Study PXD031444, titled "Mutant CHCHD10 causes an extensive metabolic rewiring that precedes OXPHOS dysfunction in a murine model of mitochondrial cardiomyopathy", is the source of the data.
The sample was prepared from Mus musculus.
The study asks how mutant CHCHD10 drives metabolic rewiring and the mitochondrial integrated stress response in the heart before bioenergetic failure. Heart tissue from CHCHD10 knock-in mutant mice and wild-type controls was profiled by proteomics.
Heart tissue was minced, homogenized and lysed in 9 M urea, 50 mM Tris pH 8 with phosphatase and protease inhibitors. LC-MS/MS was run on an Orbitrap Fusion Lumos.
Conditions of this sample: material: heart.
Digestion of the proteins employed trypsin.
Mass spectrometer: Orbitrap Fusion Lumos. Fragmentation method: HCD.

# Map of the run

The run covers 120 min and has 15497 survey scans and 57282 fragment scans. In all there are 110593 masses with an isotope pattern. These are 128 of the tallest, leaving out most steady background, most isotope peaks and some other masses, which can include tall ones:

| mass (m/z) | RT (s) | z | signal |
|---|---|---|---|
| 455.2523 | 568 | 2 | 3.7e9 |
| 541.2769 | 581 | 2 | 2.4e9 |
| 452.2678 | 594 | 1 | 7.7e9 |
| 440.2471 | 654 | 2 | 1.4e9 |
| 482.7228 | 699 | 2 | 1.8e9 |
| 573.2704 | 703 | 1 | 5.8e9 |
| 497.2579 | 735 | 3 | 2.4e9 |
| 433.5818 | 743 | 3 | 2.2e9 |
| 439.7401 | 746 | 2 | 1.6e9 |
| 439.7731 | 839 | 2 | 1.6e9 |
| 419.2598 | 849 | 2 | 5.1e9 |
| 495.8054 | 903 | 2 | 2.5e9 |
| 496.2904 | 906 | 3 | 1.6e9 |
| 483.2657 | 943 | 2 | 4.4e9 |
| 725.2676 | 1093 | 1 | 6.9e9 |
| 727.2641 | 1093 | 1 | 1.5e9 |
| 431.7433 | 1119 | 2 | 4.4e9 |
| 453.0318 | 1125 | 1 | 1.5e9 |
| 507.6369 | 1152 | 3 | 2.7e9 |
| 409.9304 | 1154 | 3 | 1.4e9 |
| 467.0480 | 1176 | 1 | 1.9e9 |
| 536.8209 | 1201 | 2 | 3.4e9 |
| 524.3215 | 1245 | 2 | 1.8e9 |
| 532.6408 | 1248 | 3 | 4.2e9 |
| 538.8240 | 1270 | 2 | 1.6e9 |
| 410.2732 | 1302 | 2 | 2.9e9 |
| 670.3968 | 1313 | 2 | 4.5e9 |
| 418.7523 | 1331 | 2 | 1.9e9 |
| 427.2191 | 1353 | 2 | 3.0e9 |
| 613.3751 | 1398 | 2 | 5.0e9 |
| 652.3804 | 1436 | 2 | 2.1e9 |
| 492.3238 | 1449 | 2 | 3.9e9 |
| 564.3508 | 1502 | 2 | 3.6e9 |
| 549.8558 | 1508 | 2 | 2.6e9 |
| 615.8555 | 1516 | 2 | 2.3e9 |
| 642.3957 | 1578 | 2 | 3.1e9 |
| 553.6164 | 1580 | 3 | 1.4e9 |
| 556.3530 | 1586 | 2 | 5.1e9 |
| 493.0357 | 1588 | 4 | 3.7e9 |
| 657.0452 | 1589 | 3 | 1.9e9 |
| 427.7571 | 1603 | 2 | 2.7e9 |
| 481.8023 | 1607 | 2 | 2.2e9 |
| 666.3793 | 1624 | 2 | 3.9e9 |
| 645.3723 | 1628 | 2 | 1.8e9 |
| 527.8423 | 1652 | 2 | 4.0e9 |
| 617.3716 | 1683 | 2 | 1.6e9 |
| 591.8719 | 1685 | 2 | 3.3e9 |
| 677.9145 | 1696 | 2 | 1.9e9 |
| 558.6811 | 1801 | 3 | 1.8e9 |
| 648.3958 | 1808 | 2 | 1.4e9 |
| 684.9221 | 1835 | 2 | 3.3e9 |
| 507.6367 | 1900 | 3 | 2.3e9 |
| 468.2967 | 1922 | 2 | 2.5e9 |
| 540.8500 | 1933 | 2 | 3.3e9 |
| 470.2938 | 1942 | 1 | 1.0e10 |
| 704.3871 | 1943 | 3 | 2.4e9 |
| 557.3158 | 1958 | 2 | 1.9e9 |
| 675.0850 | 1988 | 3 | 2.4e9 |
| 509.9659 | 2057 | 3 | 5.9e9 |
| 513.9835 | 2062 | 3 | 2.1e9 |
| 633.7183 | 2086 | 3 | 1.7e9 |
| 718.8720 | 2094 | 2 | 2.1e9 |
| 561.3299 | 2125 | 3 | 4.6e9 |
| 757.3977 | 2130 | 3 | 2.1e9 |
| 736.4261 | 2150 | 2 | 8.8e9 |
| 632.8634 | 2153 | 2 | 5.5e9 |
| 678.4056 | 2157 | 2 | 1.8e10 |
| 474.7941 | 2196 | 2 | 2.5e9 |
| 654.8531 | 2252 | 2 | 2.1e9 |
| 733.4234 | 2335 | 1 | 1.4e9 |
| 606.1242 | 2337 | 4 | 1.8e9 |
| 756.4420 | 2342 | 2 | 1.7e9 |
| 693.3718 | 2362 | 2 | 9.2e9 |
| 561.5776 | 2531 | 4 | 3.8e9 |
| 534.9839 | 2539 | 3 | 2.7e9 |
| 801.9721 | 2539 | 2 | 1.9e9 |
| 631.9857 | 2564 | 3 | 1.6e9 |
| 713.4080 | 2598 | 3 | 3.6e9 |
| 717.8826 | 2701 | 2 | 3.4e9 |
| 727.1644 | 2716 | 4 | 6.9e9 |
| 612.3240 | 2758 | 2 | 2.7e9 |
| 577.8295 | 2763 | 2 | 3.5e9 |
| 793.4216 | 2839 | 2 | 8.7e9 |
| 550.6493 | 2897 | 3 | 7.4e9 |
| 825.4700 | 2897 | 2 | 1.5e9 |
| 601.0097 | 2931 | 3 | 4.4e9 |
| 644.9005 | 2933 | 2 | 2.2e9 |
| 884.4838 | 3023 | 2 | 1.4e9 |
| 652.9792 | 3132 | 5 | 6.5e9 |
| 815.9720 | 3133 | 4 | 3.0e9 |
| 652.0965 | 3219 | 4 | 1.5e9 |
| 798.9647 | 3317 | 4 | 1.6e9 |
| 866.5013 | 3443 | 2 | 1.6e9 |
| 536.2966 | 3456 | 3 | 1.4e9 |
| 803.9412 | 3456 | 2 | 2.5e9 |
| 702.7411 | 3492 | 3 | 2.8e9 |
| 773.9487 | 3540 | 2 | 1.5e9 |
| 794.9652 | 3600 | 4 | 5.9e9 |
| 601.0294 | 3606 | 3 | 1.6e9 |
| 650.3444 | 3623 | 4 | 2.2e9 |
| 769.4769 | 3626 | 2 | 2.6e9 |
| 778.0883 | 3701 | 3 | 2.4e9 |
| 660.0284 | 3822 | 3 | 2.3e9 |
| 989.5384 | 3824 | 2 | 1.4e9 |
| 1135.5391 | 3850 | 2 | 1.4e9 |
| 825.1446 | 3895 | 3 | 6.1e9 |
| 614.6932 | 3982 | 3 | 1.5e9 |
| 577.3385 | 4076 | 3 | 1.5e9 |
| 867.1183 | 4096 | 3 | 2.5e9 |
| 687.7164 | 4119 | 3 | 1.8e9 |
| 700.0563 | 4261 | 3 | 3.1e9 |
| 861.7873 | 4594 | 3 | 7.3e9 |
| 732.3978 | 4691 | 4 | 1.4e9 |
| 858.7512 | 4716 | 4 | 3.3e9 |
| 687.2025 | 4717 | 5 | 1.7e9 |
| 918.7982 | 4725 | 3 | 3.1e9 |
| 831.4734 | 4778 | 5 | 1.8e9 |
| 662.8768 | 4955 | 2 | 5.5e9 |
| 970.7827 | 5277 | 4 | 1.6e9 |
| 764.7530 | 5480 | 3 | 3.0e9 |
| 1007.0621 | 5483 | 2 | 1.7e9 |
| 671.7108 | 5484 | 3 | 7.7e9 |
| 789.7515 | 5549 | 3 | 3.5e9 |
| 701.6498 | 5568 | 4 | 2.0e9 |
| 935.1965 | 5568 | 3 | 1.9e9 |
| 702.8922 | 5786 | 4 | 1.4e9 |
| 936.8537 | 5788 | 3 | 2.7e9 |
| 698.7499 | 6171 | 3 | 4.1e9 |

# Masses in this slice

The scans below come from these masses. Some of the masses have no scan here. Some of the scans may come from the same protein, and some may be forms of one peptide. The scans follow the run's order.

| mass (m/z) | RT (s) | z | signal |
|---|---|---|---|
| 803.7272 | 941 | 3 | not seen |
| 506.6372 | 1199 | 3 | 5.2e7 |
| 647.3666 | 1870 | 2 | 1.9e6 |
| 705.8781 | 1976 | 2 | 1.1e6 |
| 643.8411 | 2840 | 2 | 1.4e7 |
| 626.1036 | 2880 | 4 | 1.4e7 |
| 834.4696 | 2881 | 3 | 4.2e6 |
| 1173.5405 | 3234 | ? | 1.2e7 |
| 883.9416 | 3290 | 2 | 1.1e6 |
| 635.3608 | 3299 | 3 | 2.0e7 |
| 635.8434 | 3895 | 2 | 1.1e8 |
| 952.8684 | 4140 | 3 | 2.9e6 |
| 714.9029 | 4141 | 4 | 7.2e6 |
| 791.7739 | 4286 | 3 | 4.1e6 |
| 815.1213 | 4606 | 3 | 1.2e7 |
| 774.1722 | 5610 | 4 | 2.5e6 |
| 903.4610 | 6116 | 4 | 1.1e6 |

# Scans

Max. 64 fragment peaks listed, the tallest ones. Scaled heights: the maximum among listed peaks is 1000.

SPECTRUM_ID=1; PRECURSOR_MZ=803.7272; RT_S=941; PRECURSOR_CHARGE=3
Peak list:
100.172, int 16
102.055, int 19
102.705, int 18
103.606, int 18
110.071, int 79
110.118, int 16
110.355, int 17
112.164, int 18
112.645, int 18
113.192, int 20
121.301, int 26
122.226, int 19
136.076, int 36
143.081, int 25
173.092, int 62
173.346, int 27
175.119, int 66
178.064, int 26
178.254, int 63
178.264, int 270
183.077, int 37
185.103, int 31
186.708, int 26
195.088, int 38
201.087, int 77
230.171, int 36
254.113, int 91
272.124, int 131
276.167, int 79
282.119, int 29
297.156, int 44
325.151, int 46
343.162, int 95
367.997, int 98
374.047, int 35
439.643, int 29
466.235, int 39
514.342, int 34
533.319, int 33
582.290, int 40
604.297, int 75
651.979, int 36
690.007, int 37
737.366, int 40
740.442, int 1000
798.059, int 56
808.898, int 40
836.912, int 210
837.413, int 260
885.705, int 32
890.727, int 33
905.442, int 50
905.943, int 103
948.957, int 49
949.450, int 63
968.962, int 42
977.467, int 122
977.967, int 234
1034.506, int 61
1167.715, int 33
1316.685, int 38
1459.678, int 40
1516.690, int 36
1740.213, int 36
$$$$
Interpreted peaks:
175.119 y1
276.167 y2
533.319 y6^2+
836.912 y12^2+
905.442 y13^2+
948.957 y14^2+
977.467 y15^2+
201.087 b2
272.124 b3
343.162 b4
737.366 b8
968.962 y15-NH3^2+
183.077 b2-H2O
254.113 b3-H2O
325.151 b4-H2O
582.290 b7-H2O
102.055 a1
173.092 a2
798.059 precursor-NH3^3+
282.119 GSH internal
110.071 Imm-H
837.413 y12^2+ iso1
905.943 y13^2+ iso1
949.450 y14^2+ iso1
977.967 y15^2+ iso1
Best match: EAAALGSHGSC[+57.0215]SSEVEK[+304.2071]ETR
Posterior probability: 99%
Other possibilities: none in contention
Protein: V-type proton ATPase subunit G 1 (Atp6v1g1, Q9CR51)

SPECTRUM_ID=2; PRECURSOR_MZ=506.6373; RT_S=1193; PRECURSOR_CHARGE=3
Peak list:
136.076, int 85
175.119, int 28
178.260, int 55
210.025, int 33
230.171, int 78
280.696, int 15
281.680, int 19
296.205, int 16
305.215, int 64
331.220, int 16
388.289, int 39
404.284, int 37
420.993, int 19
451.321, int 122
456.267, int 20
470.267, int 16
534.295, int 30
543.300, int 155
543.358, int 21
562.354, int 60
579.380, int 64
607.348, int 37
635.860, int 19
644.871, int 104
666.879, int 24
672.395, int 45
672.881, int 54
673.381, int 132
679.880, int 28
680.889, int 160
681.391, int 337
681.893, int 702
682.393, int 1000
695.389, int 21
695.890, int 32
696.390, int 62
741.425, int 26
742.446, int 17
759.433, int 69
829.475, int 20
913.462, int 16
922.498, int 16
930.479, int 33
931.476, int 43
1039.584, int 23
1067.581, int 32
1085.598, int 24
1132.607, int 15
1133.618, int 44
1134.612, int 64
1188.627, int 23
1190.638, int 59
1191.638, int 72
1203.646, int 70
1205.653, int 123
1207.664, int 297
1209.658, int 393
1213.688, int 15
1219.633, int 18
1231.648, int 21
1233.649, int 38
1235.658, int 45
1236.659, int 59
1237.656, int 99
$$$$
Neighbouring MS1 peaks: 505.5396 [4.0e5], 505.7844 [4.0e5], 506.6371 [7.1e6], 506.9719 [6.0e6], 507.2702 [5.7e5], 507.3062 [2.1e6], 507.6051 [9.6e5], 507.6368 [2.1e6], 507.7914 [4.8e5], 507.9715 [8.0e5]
Interpreted peaks:
451.321 y1
579.380 y2
742.446 y3
829.475 y4
404.284 b1
280.696 b2^2+
470.267 b5^2+
1067.581 b6
534.295 b6^2+
562.354 y2-NH3
281.680 y2-NH3^2+
543.358 b2-NH3
672.395 b3-NH3
759.433 b4-NH3
922.498 b5-NH3
1039.584 a6
136.076 Imm-Y
305.215 intact tag
Best match: [+304.2071]-VRESYQK[+304.2071]
Posterior probability: 90%
Other possibilities: none in contention
Protein: NAD(P) transhydrogenase, mitochondrial (Nnt, Q61941)

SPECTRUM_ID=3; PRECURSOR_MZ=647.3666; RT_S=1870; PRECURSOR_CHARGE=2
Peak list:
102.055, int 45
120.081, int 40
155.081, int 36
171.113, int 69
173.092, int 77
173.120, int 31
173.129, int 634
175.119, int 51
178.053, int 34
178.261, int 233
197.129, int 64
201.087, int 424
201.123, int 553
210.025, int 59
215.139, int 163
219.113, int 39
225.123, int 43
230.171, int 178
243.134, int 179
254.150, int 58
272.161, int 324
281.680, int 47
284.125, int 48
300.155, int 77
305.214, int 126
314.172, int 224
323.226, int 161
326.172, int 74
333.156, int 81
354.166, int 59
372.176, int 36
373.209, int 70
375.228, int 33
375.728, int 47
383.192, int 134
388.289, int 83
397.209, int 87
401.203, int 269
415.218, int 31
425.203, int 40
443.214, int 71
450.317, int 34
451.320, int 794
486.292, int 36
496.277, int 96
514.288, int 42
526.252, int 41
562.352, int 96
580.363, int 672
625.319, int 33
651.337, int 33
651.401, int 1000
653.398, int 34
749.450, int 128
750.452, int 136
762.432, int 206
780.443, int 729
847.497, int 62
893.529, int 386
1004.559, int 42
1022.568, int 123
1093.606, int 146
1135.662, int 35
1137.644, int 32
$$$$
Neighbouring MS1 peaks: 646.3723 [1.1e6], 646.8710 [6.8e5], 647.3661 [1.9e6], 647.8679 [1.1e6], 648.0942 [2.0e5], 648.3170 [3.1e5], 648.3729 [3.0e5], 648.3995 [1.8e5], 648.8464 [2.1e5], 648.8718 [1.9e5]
Interpreted peaks:
451.320 y1
580.363 y2
651.401 y3
780.443 y4
893.529 y5
1022.568 y6
1093.606 y7
201.123 b2
272.161 b3
401.203 b4
514.288 b5
562.352 y2-H2O
762.432 y4-H2O
1004.559 y6-H2O
254.150 b3-H2O
383.192 b4-H2O
496.277 b5-H2O
625.319 b6-H2O
173.129 a2
373.209 a4
486.292 a5
171.113 VA internal
173.092 AE-CO internal
201.087 AE internal
215.139 EL-CO internal
225.123 EL-H2O internal
243.134 EL internal
300.155 VAE internal
314.172 AEL internal
354.166 ELE-H2O internal
372.176 ELE internal
443.214 AELE internal
102.055 Imm-E
305.214 intact tag
Best match: TVAELEAEK[+304.2071]
Posterior probability: 99%
Other possibilities: none in contention
Protein: NAD(P) transhydrogenase, mitochondrial (Nnt, Q61941)

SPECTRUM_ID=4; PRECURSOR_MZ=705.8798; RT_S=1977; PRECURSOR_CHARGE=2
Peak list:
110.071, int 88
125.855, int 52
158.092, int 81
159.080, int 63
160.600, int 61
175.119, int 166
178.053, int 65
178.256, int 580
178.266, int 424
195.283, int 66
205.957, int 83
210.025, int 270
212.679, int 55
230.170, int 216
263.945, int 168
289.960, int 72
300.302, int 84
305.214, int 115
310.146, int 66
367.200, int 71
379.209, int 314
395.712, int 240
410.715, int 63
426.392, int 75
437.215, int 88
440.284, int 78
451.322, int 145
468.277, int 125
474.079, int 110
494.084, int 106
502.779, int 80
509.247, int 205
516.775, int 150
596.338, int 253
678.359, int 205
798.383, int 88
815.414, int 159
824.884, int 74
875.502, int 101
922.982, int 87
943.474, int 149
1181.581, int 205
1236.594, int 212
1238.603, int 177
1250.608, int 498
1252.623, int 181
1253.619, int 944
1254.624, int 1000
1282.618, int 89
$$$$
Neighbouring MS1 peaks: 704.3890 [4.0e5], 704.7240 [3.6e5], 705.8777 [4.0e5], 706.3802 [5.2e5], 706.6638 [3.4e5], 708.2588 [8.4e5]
Interpreted peaks:
175.119 y1
379.209 y3
678.359 y6
815.414 y7
943.474 y8
468.277 b1
596.338 b2
395.712 b4^2+
516.775 b6^2+
158.092 y1-NH3
798.383 y7-NH3
440.284 a1
437.215 HGLE internal
110.071 Imm-H
305.214 intact tag
Best match: [+304.2071]-YQHGLEFGR
Posterior probability: 99%
Other possibilities: none in contention
Protein: N-alpha-acetyltransferase 25, NatB auxiliary subunit (Naa25, Q8BWZ3)

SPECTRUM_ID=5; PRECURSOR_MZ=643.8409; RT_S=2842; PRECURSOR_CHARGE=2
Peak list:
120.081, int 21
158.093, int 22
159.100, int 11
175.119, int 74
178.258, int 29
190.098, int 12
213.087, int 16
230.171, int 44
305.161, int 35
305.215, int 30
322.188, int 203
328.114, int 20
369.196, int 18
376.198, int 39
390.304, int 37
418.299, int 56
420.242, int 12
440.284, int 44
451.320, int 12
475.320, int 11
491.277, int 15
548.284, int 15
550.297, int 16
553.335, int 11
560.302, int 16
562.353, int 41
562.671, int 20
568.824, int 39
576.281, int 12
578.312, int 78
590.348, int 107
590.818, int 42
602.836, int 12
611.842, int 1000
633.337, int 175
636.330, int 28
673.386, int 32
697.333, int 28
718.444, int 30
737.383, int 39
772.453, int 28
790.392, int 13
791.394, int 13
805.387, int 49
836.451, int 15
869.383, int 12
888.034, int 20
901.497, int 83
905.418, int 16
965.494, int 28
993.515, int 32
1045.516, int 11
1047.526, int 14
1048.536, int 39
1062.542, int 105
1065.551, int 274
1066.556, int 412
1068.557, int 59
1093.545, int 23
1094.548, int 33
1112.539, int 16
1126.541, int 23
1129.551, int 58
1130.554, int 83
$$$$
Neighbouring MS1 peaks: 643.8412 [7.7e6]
Interpreted peaks:
175.119 y1
322.188 y2
550.297 y4
697.333 y5
869.383 y7
418.299 b1
475.320 b2
590.348 b3
737.383 b4
836.451 b5
965.494 b6
158.093 y1-NH3
305.161 y2-NH3
633.337 y5-CH4SO
805.387 y7-CH4SO
673.386 b4-CH4SO
772.453 b5-CH4SO
901.497 b6-CH4SO
1094.548 b7-H2O
390.304 a1
562.353 a3
611.842 precursor-CH4SO^2+
120.081 Imm-F
305.215 intact tag
Best match: [+304.2071]-IGDM[+15.9949]VEFR
Posterior probability: 99%
Other possibilities: none in contention
Protein: NADH-cytochrome b5 reductase 1 (Cyb5r1, Q9DB73)

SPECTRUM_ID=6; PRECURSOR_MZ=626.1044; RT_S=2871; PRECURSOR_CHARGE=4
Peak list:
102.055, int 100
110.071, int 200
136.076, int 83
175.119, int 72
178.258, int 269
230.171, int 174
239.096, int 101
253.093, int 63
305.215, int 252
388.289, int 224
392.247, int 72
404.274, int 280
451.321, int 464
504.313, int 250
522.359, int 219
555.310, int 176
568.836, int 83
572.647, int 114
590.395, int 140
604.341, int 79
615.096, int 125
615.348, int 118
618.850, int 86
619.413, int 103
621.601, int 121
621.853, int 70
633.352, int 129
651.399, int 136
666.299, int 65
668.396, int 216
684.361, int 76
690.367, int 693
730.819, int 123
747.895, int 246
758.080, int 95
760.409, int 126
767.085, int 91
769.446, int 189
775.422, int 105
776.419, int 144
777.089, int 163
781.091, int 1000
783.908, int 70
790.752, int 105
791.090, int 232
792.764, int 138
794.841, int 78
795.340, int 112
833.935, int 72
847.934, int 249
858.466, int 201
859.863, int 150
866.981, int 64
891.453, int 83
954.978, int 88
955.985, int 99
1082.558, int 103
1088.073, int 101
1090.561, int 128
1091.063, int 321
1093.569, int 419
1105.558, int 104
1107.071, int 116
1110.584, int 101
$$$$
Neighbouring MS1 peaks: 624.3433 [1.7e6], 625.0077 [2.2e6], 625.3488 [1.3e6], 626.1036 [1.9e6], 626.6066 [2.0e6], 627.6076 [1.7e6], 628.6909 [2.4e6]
Interpreted peaks:
451.321 y1
404.274 y4^2+
504.313 y6^2+
568.836 y7^2+
633.352 y8^2+
866.981 y12^2+
392.247 b1
555.310 b2
668.396 b3
769.446 b4
618.850 b8^2+
747.895 b10^2+
847.934 b12^2+
891.453 b13^2+
684.361 b15^3+
590.395 y2-NH3
760.409 y10-NH3^2+
858.466 y12-NH3^2+
621.601 precursor-H2O^4+
621.853 precursor-NH3^4+
102.055 Imm-E
136.076 Imm-Y
305.215 intact tag
Best match: [+304.2071]-SYLTPVRDEEAESLRK[+304.2071]
Posterior probability: 99%
Other possibilities: none in contention
Protein: Protein phosphatase 1 regulatory subunit 12B (Ppp1r12b, Q8BG95)

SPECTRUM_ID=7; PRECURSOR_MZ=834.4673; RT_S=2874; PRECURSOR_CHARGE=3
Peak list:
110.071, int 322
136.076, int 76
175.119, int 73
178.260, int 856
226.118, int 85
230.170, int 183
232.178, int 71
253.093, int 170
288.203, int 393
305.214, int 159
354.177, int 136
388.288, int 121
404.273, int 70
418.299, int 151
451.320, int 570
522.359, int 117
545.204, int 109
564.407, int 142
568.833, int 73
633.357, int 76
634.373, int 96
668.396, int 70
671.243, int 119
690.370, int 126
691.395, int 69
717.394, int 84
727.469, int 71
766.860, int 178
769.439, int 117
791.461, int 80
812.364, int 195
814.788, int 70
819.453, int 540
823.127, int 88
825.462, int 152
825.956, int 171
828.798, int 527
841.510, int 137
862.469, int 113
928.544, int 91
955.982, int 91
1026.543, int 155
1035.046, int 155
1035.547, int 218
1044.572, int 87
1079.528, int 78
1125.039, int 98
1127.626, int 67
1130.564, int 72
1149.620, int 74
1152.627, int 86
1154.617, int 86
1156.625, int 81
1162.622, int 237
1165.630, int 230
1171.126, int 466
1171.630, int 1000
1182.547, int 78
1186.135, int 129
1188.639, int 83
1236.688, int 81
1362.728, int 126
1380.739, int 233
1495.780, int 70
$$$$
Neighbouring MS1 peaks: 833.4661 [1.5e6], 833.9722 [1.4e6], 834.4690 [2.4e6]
The same neutral mass as scan 6, in a different charge state and at about the same time. Shared peaks include that scan's b3, b4, y1, y4^2+, y7^2+ and y8^2+.
Interpreted peaks:
451.320 y1
404.273 y4^2+
568.833 y7^2+
633.357 y8^2+
1380.739 y9
668.396 b3
769.439 b4
1236.688 b8
1362.728 y9-H2O
828.798 precursor-NH3^3+
136.076 Imm-Y
305.214 intact tag
Best match: [+304.2071]-SYLTPVRDEEAESLRK[+304.2071]
Posterior probability: 90%
Other possibilities: none in contention
Protein: Protein phosphatase 1 regulatory subunit 12B (Ppp1r12b, Q8BG95)

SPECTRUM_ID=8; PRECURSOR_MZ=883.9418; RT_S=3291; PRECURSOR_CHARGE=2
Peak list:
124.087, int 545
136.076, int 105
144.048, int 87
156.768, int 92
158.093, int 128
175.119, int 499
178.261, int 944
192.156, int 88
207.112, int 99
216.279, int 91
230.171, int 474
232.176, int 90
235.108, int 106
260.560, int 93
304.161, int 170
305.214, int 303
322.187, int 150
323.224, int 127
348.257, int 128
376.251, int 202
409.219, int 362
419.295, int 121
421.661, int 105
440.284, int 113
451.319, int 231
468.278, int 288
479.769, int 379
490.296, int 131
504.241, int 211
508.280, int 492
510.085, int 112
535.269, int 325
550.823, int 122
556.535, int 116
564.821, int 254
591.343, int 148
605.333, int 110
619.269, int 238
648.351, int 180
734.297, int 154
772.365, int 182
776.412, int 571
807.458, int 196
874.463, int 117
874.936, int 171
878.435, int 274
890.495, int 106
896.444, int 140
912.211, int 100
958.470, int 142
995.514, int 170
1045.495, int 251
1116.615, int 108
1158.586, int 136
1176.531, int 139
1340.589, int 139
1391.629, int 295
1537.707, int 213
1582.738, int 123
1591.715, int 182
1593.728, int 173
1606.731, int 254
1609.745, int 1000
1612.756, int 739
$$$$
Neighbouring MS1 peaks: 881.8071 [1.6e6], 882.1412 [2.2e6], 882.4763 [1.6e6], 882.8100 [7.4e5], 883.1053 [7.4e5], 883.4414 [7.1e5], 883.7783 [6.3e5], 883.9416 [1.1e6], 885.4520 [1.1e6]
Interpreted peaks:
175.119 y1
322.187 y2
409.219 y3
772.365 y6
958.470 y8
1045.495 y9
1176.531 y10
1391.629 y12
376.251 b1
490.296 b2
591.343 b3
896.444 b6
995.514 b7
1158.586 b8
158.093 y1-NH3
878.435 b6-H2O
348.257 a1
874.936 precursor-H2O^2+
136.076 Imm-Y
305.214 intact tag
Best match: [+304.2071]-ANTMSSVYAESFR
Posterior probability: 99%
Other possibilities: none in contention
Protein: Integrin alpha-IIb (Itga2b, Q9QUM0)

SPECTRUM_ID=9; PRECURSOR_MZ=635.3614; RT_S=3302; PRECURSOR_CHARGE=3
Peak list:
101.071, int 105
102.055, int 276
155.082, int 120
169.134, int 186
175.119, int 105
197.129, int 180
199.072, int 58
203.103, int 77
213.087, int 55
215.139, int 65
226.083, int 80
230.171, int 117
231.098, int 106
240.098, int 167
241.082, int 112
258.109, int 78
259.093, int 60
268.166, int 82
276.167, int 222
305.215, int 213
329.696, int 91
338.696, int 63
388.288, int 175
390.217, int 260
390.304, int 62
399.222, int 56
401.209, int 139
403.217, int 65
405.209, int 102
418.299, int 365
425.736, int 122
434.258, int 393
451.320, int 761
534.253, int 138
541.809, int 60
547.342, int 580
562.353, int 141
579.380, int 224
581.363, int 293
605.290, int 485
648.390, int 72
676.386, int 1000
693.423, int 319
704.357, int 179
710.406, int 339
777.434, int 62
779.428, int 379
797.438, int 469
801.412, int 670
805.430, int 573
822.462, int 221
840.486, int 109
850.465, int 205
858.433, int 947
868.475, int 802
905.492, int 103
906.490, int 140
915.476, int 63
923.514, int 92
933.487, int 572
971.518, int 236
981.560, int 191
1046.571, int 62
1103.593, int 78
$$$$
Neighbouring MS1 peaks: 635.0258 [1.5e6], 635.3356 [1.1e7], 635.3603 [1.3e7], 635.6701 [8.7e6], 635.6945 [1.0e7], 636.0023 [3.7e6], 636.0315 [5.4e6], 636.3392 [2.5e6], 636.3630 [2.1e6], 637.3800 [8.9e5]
Interpreted peaks:
451.320 y1
579.380 y2
693.423 y3
822.462 y4
923.514 y5
418.299 b1
581.363 b2
710.406 b3
797.438 b4
868.475 b5
981.560 b6
562.353 y2-NH3
906.490 y5-NH3
779.428 b4-H2O
850.465 b5-H2O
390.304 a1
197.129 LT-H2O internal
203.103 TE-CO internal
213.087 TE-H2O internal
215.139 LT internal
231.098 TE internal
101.071 Imm-Q
102.055 Imm-E
305.215 intact tag
Best match: [+304.2071]-LYESALTENQK[+304.2071]
Posterior probability: 99%
Other possibilities: none in contention
Protein: Protein phosphatase 1 regulatory subunit 12B (Ppp1r12b, Q8BG95)
Probably co-isolated: [+304.2071]-ELEEQLGPVAEETR (3+), giving y1 175.119, y2 276.167, y3 405.209, y4 534.253, b2 547.342, y5 605.290, b3 676.386, y6 704.357, y7 801.412, b4 805.430, y8 858.433, b5 933.487, y9 971.518, b6 1046.571, b7 1103.593

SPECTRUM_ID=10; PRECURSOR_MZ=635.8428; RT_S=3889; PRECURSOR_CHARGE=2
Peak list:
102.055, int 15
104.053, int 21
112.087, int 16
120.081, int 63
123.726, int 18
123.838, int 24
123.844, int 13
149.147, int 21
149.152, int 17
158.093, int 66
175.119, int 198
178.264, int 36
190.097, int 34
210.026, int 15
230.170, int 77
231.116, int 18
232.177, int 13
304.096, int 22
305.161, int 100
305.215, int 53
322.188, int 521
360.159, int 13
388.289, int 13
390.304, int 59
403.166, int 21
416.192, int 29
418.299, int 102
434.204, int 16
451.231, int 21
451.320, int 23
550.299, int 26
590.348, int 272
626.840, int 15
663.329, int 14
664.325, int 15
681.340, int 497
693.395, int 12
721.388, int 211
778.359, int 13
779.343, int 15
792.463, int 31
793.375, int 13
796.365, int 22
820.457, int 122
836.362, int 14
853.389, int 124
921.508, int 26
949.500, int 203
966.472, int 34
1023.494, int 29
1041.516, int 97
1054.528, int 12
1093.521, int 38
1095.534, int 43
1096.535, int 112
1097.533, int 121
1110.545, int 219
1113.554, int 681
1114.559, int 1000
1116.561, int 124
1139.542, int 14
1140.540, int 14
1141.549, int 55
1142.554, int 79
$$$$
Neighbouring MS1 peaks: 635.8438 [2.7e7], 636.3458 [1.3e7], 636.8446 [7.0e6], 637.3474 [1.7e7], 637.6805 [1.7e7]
Against scan 5, this peptide measures about 16.00 Da lighter. Recurring here: that scan's b1, b3, y1, y2 and y4. Shifted by that mass: that scan's b4 to 721.388, b5 to 820.457, b6 to 949.500, y5 to 681.340, y7 to 853.389.
Interpreted peaks:
175.119 y1
322.188 y2
451.231 y3
550.299 y4
681.340 y5
796.365 y6
853.389 y7
418.299 b1
590.348 b3
721.388 b4
820.457 b5
949.500 b6
158.093 y1-NH3
305.161 y2-NH3
434.204 y3-NH3
663.329 y5-H2O
778.359 y6-H2O
779.343 y6-NH3
836.362 y7-NH3
390.304 a1
693.395 a4
792.463 a5
921.508 a6
626.840 precursor-H2O^2+
231.116 MV internal
304.096 GDM internal
360.159 MVE internal
403.166 GDMV internal
102.055 Imm-E
104.053 Imm-M
112.087 Imm-R-NH3
120.081 Imm-F
305.215 intact tag
Best match: [+304.2071]-IGDMVEFR
Posterior probability: 99%
Other possibilities: none in contention
Protein: NADH-cytochrome b5 reductase 1 (Cyb5r1, Q9DB73)

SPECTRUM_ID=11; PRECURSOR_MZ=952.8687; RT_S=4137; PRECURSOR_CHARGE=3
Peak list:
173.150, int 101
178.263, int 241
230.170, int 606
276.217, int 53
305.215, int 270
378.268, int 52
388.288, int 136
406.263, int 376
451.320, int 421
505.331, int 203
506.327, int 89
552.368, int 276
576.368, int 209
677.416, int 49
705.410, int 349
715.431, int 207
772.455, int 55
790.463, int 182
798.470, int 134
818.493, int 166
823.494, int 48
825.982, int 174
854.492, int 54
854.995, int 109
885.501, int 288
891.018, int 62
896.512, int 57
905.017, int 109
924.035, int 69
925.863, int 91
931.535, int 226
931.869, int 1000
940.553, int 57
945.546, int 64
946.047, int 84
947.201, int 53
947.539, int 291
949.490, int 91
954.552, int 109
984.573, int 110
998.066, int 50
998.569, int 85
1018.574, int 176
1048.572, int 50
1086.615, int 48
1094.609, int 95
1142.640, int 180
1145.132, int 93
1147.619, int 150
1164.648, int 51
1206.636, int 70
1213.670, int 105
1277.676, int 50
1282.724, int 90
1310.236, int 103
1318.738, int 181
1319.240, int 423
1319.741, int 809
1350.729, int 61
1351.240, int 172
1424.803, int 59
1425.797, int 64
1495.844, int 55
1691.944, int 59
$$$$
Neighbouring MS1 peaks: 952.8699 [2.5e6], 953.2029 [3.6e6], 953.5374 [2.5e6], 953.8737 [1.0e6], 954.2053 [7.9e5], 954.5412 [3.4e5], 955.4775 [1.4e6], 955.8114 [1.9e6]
Interpreted peaks:
451.320 y1
552.368 y2
715.431 y3
1048.572 y6
1206.636 y8
1277.676 y9
406.263 b1
505.331 b2
576.368 b3
705.410 b4
818.493 b5
947.539 b6
1018.574 b7
1147.619 b8
790.463 b9^2+
825.982 b10^2+
854.492 b11^2+
905.017 b12^2+
954.552 b13^2+
998.066 b14^2+
798.470 y4-CH4SO
885.501 y5-CH4SO
984.573 y6-CH4SO
1142.640 y8-CH4SO
1213.670 y9-CH4SO
896.512 b12-NH3^2+
945.546 b13-H2O^2+
378.268 a1
677.416 a4
931.535 precursor-CH4SO^3+
305.215 intact tag
854.995 b11^2+ iso1
946.047 b13-H2O^2+ iso1
998.569 b14^2+ iso1
Best match: [+304.2071]-TVAELEAEK[+304.2071]AGTVSM[+15.9949]YTK[+304.2071]
Posterior probability: 99%
Other possibilities: none in contention
Protein: NAD(P) transhydrogenase, mitochondrial (Nnt, Q61941)

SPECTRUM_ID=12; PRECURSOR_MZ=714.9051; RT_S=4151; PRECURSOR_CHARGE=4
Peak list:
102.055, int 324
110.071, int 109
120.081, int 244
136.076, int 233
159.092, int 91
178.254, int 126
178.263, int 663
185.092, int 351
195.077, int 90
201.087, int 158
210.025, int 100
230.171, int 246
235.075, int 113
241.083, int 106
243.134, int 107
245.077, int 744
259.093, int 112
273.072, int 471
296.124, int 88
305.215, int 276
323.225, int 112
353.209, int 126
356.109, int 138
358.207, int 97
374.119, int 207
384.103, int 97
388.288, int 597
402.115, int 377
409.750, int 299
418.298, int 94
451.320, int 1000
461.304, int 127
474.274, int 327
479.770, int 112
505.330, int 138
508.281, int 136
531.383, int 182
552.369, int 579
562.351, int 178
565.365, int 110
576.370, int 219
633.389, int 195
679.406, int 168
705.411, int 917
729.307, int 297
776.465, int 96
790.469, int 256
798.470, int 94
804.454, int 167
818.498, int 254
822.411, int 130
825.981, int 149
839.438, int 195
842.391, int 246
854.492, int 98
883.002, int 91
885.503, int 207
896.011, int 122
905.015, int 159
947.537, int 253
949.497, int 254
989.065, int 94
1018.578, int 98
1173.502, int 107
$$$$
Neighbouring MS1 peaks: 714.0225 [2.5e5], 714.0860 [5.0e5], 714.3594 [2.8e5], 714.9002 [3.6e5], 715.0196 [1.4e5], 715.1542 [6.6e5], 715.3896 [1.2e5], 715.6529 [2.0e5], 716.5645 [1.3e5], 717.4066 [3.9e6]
The same neutral mass as scan 11, at another charge and at about the same time. Recurring here: that scan's b6, b7, b9^2+, b10^2+, b11^2+, b12^2+, y1 and y2.
Interpreted peaks:
451.320 y1
552.369 y2
949.497 y5
505.330 b2
576.370 b3
705.411 b4
818.498 b5
947.537 b6
1018.578 b7
790.469 b9^2+
825.981 b10^2+
854.492 b11^2+
905.015 b12^2+
798.470 y4-CH4SO
885.503 y5-CH4SO
896.011 b12-H2O^2+
989.065 b14-H2O^2+
633.389 AEK[+304.2071] internal
102.055 Imm-E
136.076 Imm-Y
305.215 intact tag
Best match: [+304.2071]-TVAELEAEK[+304.2071]AGTVSM[+15.9949]YTK[+304.2071]
Posterior probability: 99%
Other possibilities: none in contention
Protein: NAD(P) transhydrogenase, mitochondrial (Nnt, Q61941)

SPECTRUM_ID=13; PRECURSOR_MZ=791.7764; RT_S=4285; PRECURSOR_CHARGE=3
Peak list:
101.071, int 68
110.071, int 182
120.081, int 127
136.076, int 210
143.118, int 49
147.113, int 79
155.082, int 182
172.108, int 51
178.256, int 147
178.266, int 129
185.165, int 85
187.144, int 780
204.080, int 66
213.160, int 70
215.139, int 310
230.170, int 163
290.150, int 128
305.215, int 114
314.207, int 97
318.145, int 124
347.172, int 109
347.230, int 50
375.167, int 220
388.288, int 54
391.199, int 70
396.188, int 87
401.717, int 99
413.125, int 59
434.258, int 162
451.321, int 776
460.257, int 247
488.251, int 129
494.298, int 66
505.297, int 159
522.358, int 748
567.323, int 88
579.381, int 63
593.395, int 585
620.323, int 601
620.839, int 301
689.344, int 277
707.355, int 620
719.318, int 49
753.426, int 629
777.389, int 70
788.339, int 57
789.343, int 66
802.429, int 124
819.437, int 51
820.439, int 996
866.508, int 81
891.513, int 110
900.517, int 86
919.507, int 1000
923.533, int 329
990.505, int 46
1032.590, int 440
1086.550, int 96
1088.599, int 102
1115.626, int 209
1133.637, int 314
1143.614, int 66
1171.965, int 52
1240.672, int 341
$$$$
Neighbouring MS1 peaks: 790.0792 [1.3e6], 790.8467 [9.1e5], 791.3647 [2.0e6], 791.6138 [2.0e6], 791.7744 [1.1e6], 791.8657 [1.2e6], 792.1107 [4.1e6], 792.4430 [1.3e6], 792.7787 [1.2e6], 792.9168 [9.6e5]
Interpreted peaks:
451.321 y1
522.358 y2
593.395 y3
753.426 y4
866.508 y5
923.533 y6
1143.614 y8
1240.672 y9
620.839 y9^2+
434.258 b1
505.297 b2
620.323 b3
707.355 b4
820.439 b5
919.507 b6
1032.590 b7
1133.637 b8
689.344 b4-H2O
802.429 b5-H2O
1115.626 b8-H2O
891.513 a6
155.082 PG internal
185.165 IV-CO internal
187.144 IT-CO internal
213.160 IV internal
215.139 IT internal
314.207 VIT internal
318.145 PGY internal
375.167 PGYG internal
391.199 GYGL internal
488.251 PGYGL internal
136.076 Imm-Y
305.215 intact tag
Best match: [+304.2071]-EAN[+0.9840]SIVITPGYGLC[+57.0215]AAK[+304.2071]
Posterior probability: 99%
Other possibilities: none in contention
Protein: NAD(P) transhydrogenase, mitochondrial (Nnt, Q61941)

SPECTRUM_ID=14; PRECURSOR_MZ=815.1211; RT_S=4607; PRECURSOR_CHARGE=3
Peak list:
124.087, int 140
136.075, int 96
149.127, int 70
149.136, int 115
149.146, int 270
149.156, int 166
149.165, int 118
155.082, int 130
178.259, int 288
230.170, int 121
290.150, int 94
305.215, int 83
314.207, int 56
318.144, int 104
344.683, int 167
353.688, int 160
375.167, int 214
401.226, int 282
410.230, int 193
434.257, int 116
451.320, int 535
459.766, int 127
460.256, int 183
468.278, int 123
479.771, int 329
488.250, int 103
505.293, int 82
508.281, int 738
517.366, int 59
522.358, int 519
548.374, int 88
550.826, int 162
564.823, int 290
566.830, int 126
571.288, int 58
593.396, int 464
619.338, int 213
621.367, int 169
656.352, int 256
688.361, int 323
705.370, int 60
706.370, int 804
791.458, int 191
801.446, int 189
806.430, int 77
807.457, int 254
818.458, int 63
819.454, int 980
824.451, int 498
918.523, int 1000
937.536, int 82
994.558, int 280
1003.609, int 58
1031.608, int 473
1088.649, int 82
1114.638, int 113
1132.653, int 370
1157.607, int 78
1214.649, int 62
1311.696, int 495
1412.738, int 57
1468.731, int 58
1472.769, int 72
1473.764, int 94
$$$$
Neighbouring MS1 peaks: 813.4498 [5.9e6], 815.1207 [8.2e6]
Interpreted peaks:
522.358 y2
593.396 y3
824.451 y5
937.536 y6
994.558 y7
1214.649 y9
1311.696 y10
656.352 y10^2+
1412.738 y11
434.257 b1
505.293 b2
619.338 b3
706.370 b4
819.454 b5
918.523 b6
1031.608 b7
1132.653 b8
688.361 b4-H2O
801.446 b5-H2O
1114.638 b8-H2O
791.458 a5
1003.609 a7
155.082 PG internal
314.207 VIT internal
318.144 PGY internal
375.167 PGYG internal
488.250 PGYGL internal
136.075 Imm-Y
305.215 intact tag
Best match: [+304.2071]-EANSIVITPGYGLC[+57.0215]AAK[+304.2071]A
Posterior probability: 99%
Other possibilities: none in contention
Protein: NAD(P) transhydrogenase, mitochondrial (Nnt, Q61941)

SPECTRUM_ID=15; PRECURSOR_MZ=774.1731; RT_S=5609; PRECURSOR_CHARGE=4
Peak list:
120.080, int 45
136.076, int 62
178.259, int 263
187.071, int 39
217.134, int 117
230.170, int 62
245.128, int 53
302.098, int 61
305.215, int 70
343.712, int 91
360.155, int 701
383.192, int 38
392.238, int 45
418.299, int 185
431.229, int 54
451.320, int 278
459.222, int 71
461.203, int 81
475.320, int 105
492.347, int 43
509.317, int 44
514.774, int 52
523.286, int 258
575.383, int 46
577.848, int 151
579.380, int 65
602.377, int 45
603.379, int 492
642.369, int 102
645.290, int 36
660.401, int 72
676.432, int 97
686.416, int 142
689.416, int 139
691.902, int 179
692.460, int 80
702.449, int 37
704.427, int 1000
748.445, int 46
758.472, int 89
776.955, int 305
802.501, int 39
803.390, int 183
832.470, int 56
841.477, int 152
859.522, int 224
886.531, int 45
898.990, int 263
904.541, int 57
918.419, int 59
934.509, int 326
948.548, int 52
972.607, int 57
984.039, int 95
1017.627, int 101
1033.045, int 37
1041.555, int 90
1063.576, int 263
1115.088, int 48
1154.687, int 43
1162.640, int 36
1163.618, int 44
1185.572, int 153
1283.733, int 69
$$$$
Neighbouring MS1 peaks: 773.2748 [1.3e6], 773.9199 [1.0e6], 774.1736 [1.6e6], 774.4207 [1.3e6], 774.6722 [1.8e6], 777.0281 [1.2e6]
Interpreted peaks:
451.320 y1
579.380 y2
692.460 y3
418.299 b1
475.320 b2
603.379 b3
704.427 b4
948.548 b6
1063.576 b7
1162.640 b8
904.541 y5-CH4SO
1017.627 y6-CH4SO
1154.687 y7-CH4SO
1283.733 y8-CH4SO
686.416 b4-H2O
575.383 a3
676.432 a4
302.098 DEG internal
360.155 PFD internal
459.222 PFDV internal
461.203 TPFD internal
645.290 PFDVAD internal
120.080 Imm-F
305.215 intact tag
Best match: [+304.2071]-LGQTPFDVADEGLVEHLEM[+15.9949]LQK[+304.2071]
Posterior probability: 90%
Other possibilities: none in contention
Protein: Protein phosphatase 1 regulatory subunit 12B (Ppp1r12b, Q8BG95)

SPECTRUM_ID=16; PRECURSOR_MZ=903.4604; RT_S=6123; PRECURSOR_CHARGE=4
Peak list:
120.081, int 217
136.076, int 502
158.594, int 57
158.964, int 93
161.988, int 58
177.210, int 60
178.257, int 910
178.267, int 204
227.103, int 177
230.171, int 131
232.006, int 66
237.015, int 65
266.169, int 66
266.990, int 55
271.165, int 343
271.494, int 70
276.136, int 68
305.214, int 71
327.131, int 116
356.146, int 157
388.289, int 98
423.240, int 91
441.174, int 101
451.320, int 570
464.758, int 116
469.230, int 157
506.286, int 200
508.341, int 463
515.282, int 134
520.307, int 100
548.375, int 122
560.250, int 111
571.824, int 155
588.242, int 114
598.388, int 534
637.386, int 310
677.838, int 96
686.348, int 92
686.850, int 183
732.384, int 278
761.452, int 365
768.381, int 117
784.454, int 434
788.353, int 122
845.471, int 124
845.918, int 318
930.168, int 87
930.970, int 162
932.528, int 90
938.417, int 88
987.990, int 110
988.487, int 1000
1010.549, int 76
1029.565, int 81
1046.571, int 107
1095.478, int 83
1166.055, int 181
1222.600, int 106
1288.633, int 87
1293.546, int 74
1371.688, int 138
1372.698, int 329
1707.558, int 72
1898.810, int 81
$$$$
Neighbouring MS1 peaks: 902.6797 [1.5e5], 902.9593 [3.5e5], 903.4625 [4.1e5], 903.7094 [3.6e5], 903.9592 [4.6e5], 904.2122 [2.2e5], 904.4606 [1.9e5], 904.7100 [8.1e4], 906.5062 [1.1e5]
Interpreted peaks:
451.320 y1
598.388 y2
761.452 y3
520.307 b2
1095.478 b7
845.918 b9^2+
930.970 b11^2+
988.487 b12^2+
1166.055 b15^2+
1222.600 b16^2+
356.146 PEE internal
469.230 PEEL internal
120.081 Imm-F
136.076 Imm-Y
305.214 intact tag
Best match: [+304.2071]-SQGC[+57.0215]NDEYK[+304.2071]LGDPEELMFQYFK[+304.2071]
Posterior probability: 90%
Other possibilities: none in contention
Protein: N-alpha-acetyltransferase 25, NatB auxiliary subunit (Naa25, Q8BWZ3)

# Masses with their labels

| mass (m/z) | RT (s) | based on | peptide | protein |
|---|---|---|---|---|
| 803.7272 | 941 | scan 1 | EAAALGSHGSC[+57.0215]SSEVEK[+304.2071]ETR | Atp6v1g1 |
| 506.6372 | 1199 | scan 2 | [+304.2071]-VRESYQK[+304.2071] | Nnt |
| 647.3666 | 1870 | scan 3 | TVAELEAEK[+304.2071] | Nnt |
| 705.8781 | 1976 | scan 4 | [+304.2071]-YQHGLEFGR | Naa25 |
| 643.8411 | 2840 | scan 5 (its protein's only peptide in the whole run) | [+304.2071]-IGDM[+15.9949]VEFR | Cyb5r1 (rests on one peptide) |
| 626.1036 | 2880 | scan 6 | [+304.2071]-SYLTPVRDEEAESLRK[+304.2071] | Ppp1r12b |
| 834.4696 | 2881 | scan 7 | [+304.2071]-SYLTPVRDEEAESLRK[+304.2071] | Ppp1r12b |
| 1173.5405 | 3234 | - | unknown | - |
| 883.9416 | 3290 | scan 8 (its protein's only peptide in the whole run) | [+304.2071]-ANTMSSVYAESFR | Itga2b (rests on one peptide) |
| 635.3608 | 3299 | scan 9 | [+304.2071]-LYESALTENQK[+304.2071] | Ppp1r12b |
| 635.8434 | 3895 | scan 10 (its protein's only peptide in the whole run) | [+304.2071]-IGDMVEFR | Cyb5r1 (rests on one peptide) |
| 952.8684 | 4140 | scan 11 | [+304.2071]-TVAELEAEK[+304.2071]AGTVSM[+15.9949]YTK[+304.2071] | Nnt |
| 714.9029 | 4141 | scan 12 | [+304.2071]-TVAELEAEK[+304.2071]AGTVSM[+15.9949]YTK[+304.2071] | Nnt |
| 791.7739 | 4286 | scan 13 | [+304.2071]-EAN[+0.9840]SIVITPGYGLC[+57.0215]AAK[+304.2071] | Nnt |
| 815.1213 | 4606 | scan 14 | [+304.2071]-EANSIVITPGYGLC[+57.0215]AAK[+304.2071]A | Nnt |
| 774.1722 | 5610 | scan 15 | [+304.2071]-LGQTPFDVADEGLVEHLEM[+15.9949]LQK[+304.2071] | Ppp1r12b |
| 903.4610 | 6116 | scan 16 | [+304.2071]-SQGC[+57.0215]NDEYK[+304.2071]LGDPEELMFQYFK[+304.2071] | Naa25 |

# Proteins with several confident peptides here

- Scans 2, 3, 11, 12, 13 and 14: 5 peptides of NAD(P) transhydrogenase, mitochondrial (Nnt, Q61941). These scans cover residues 454-471, 923-940 and 1080-1086 of its 1086 residues.
- Scans 4 and 16: 2 peptides of N-alpha-acetyltransferase 25, NatB auxiliary subunit (Naa25, Q8BWZ3). These scans cover residues 336-357 and 446-454 of its 972 residues.
- Scans 6, 7, 9 and 15: 3 peptides of Protein phosphatase 1 regulatory subunit 12B (Ppp1r12b, Q8BG95). These scans cover residues 282-303, 617-632 and 879-889 of its 976 residues.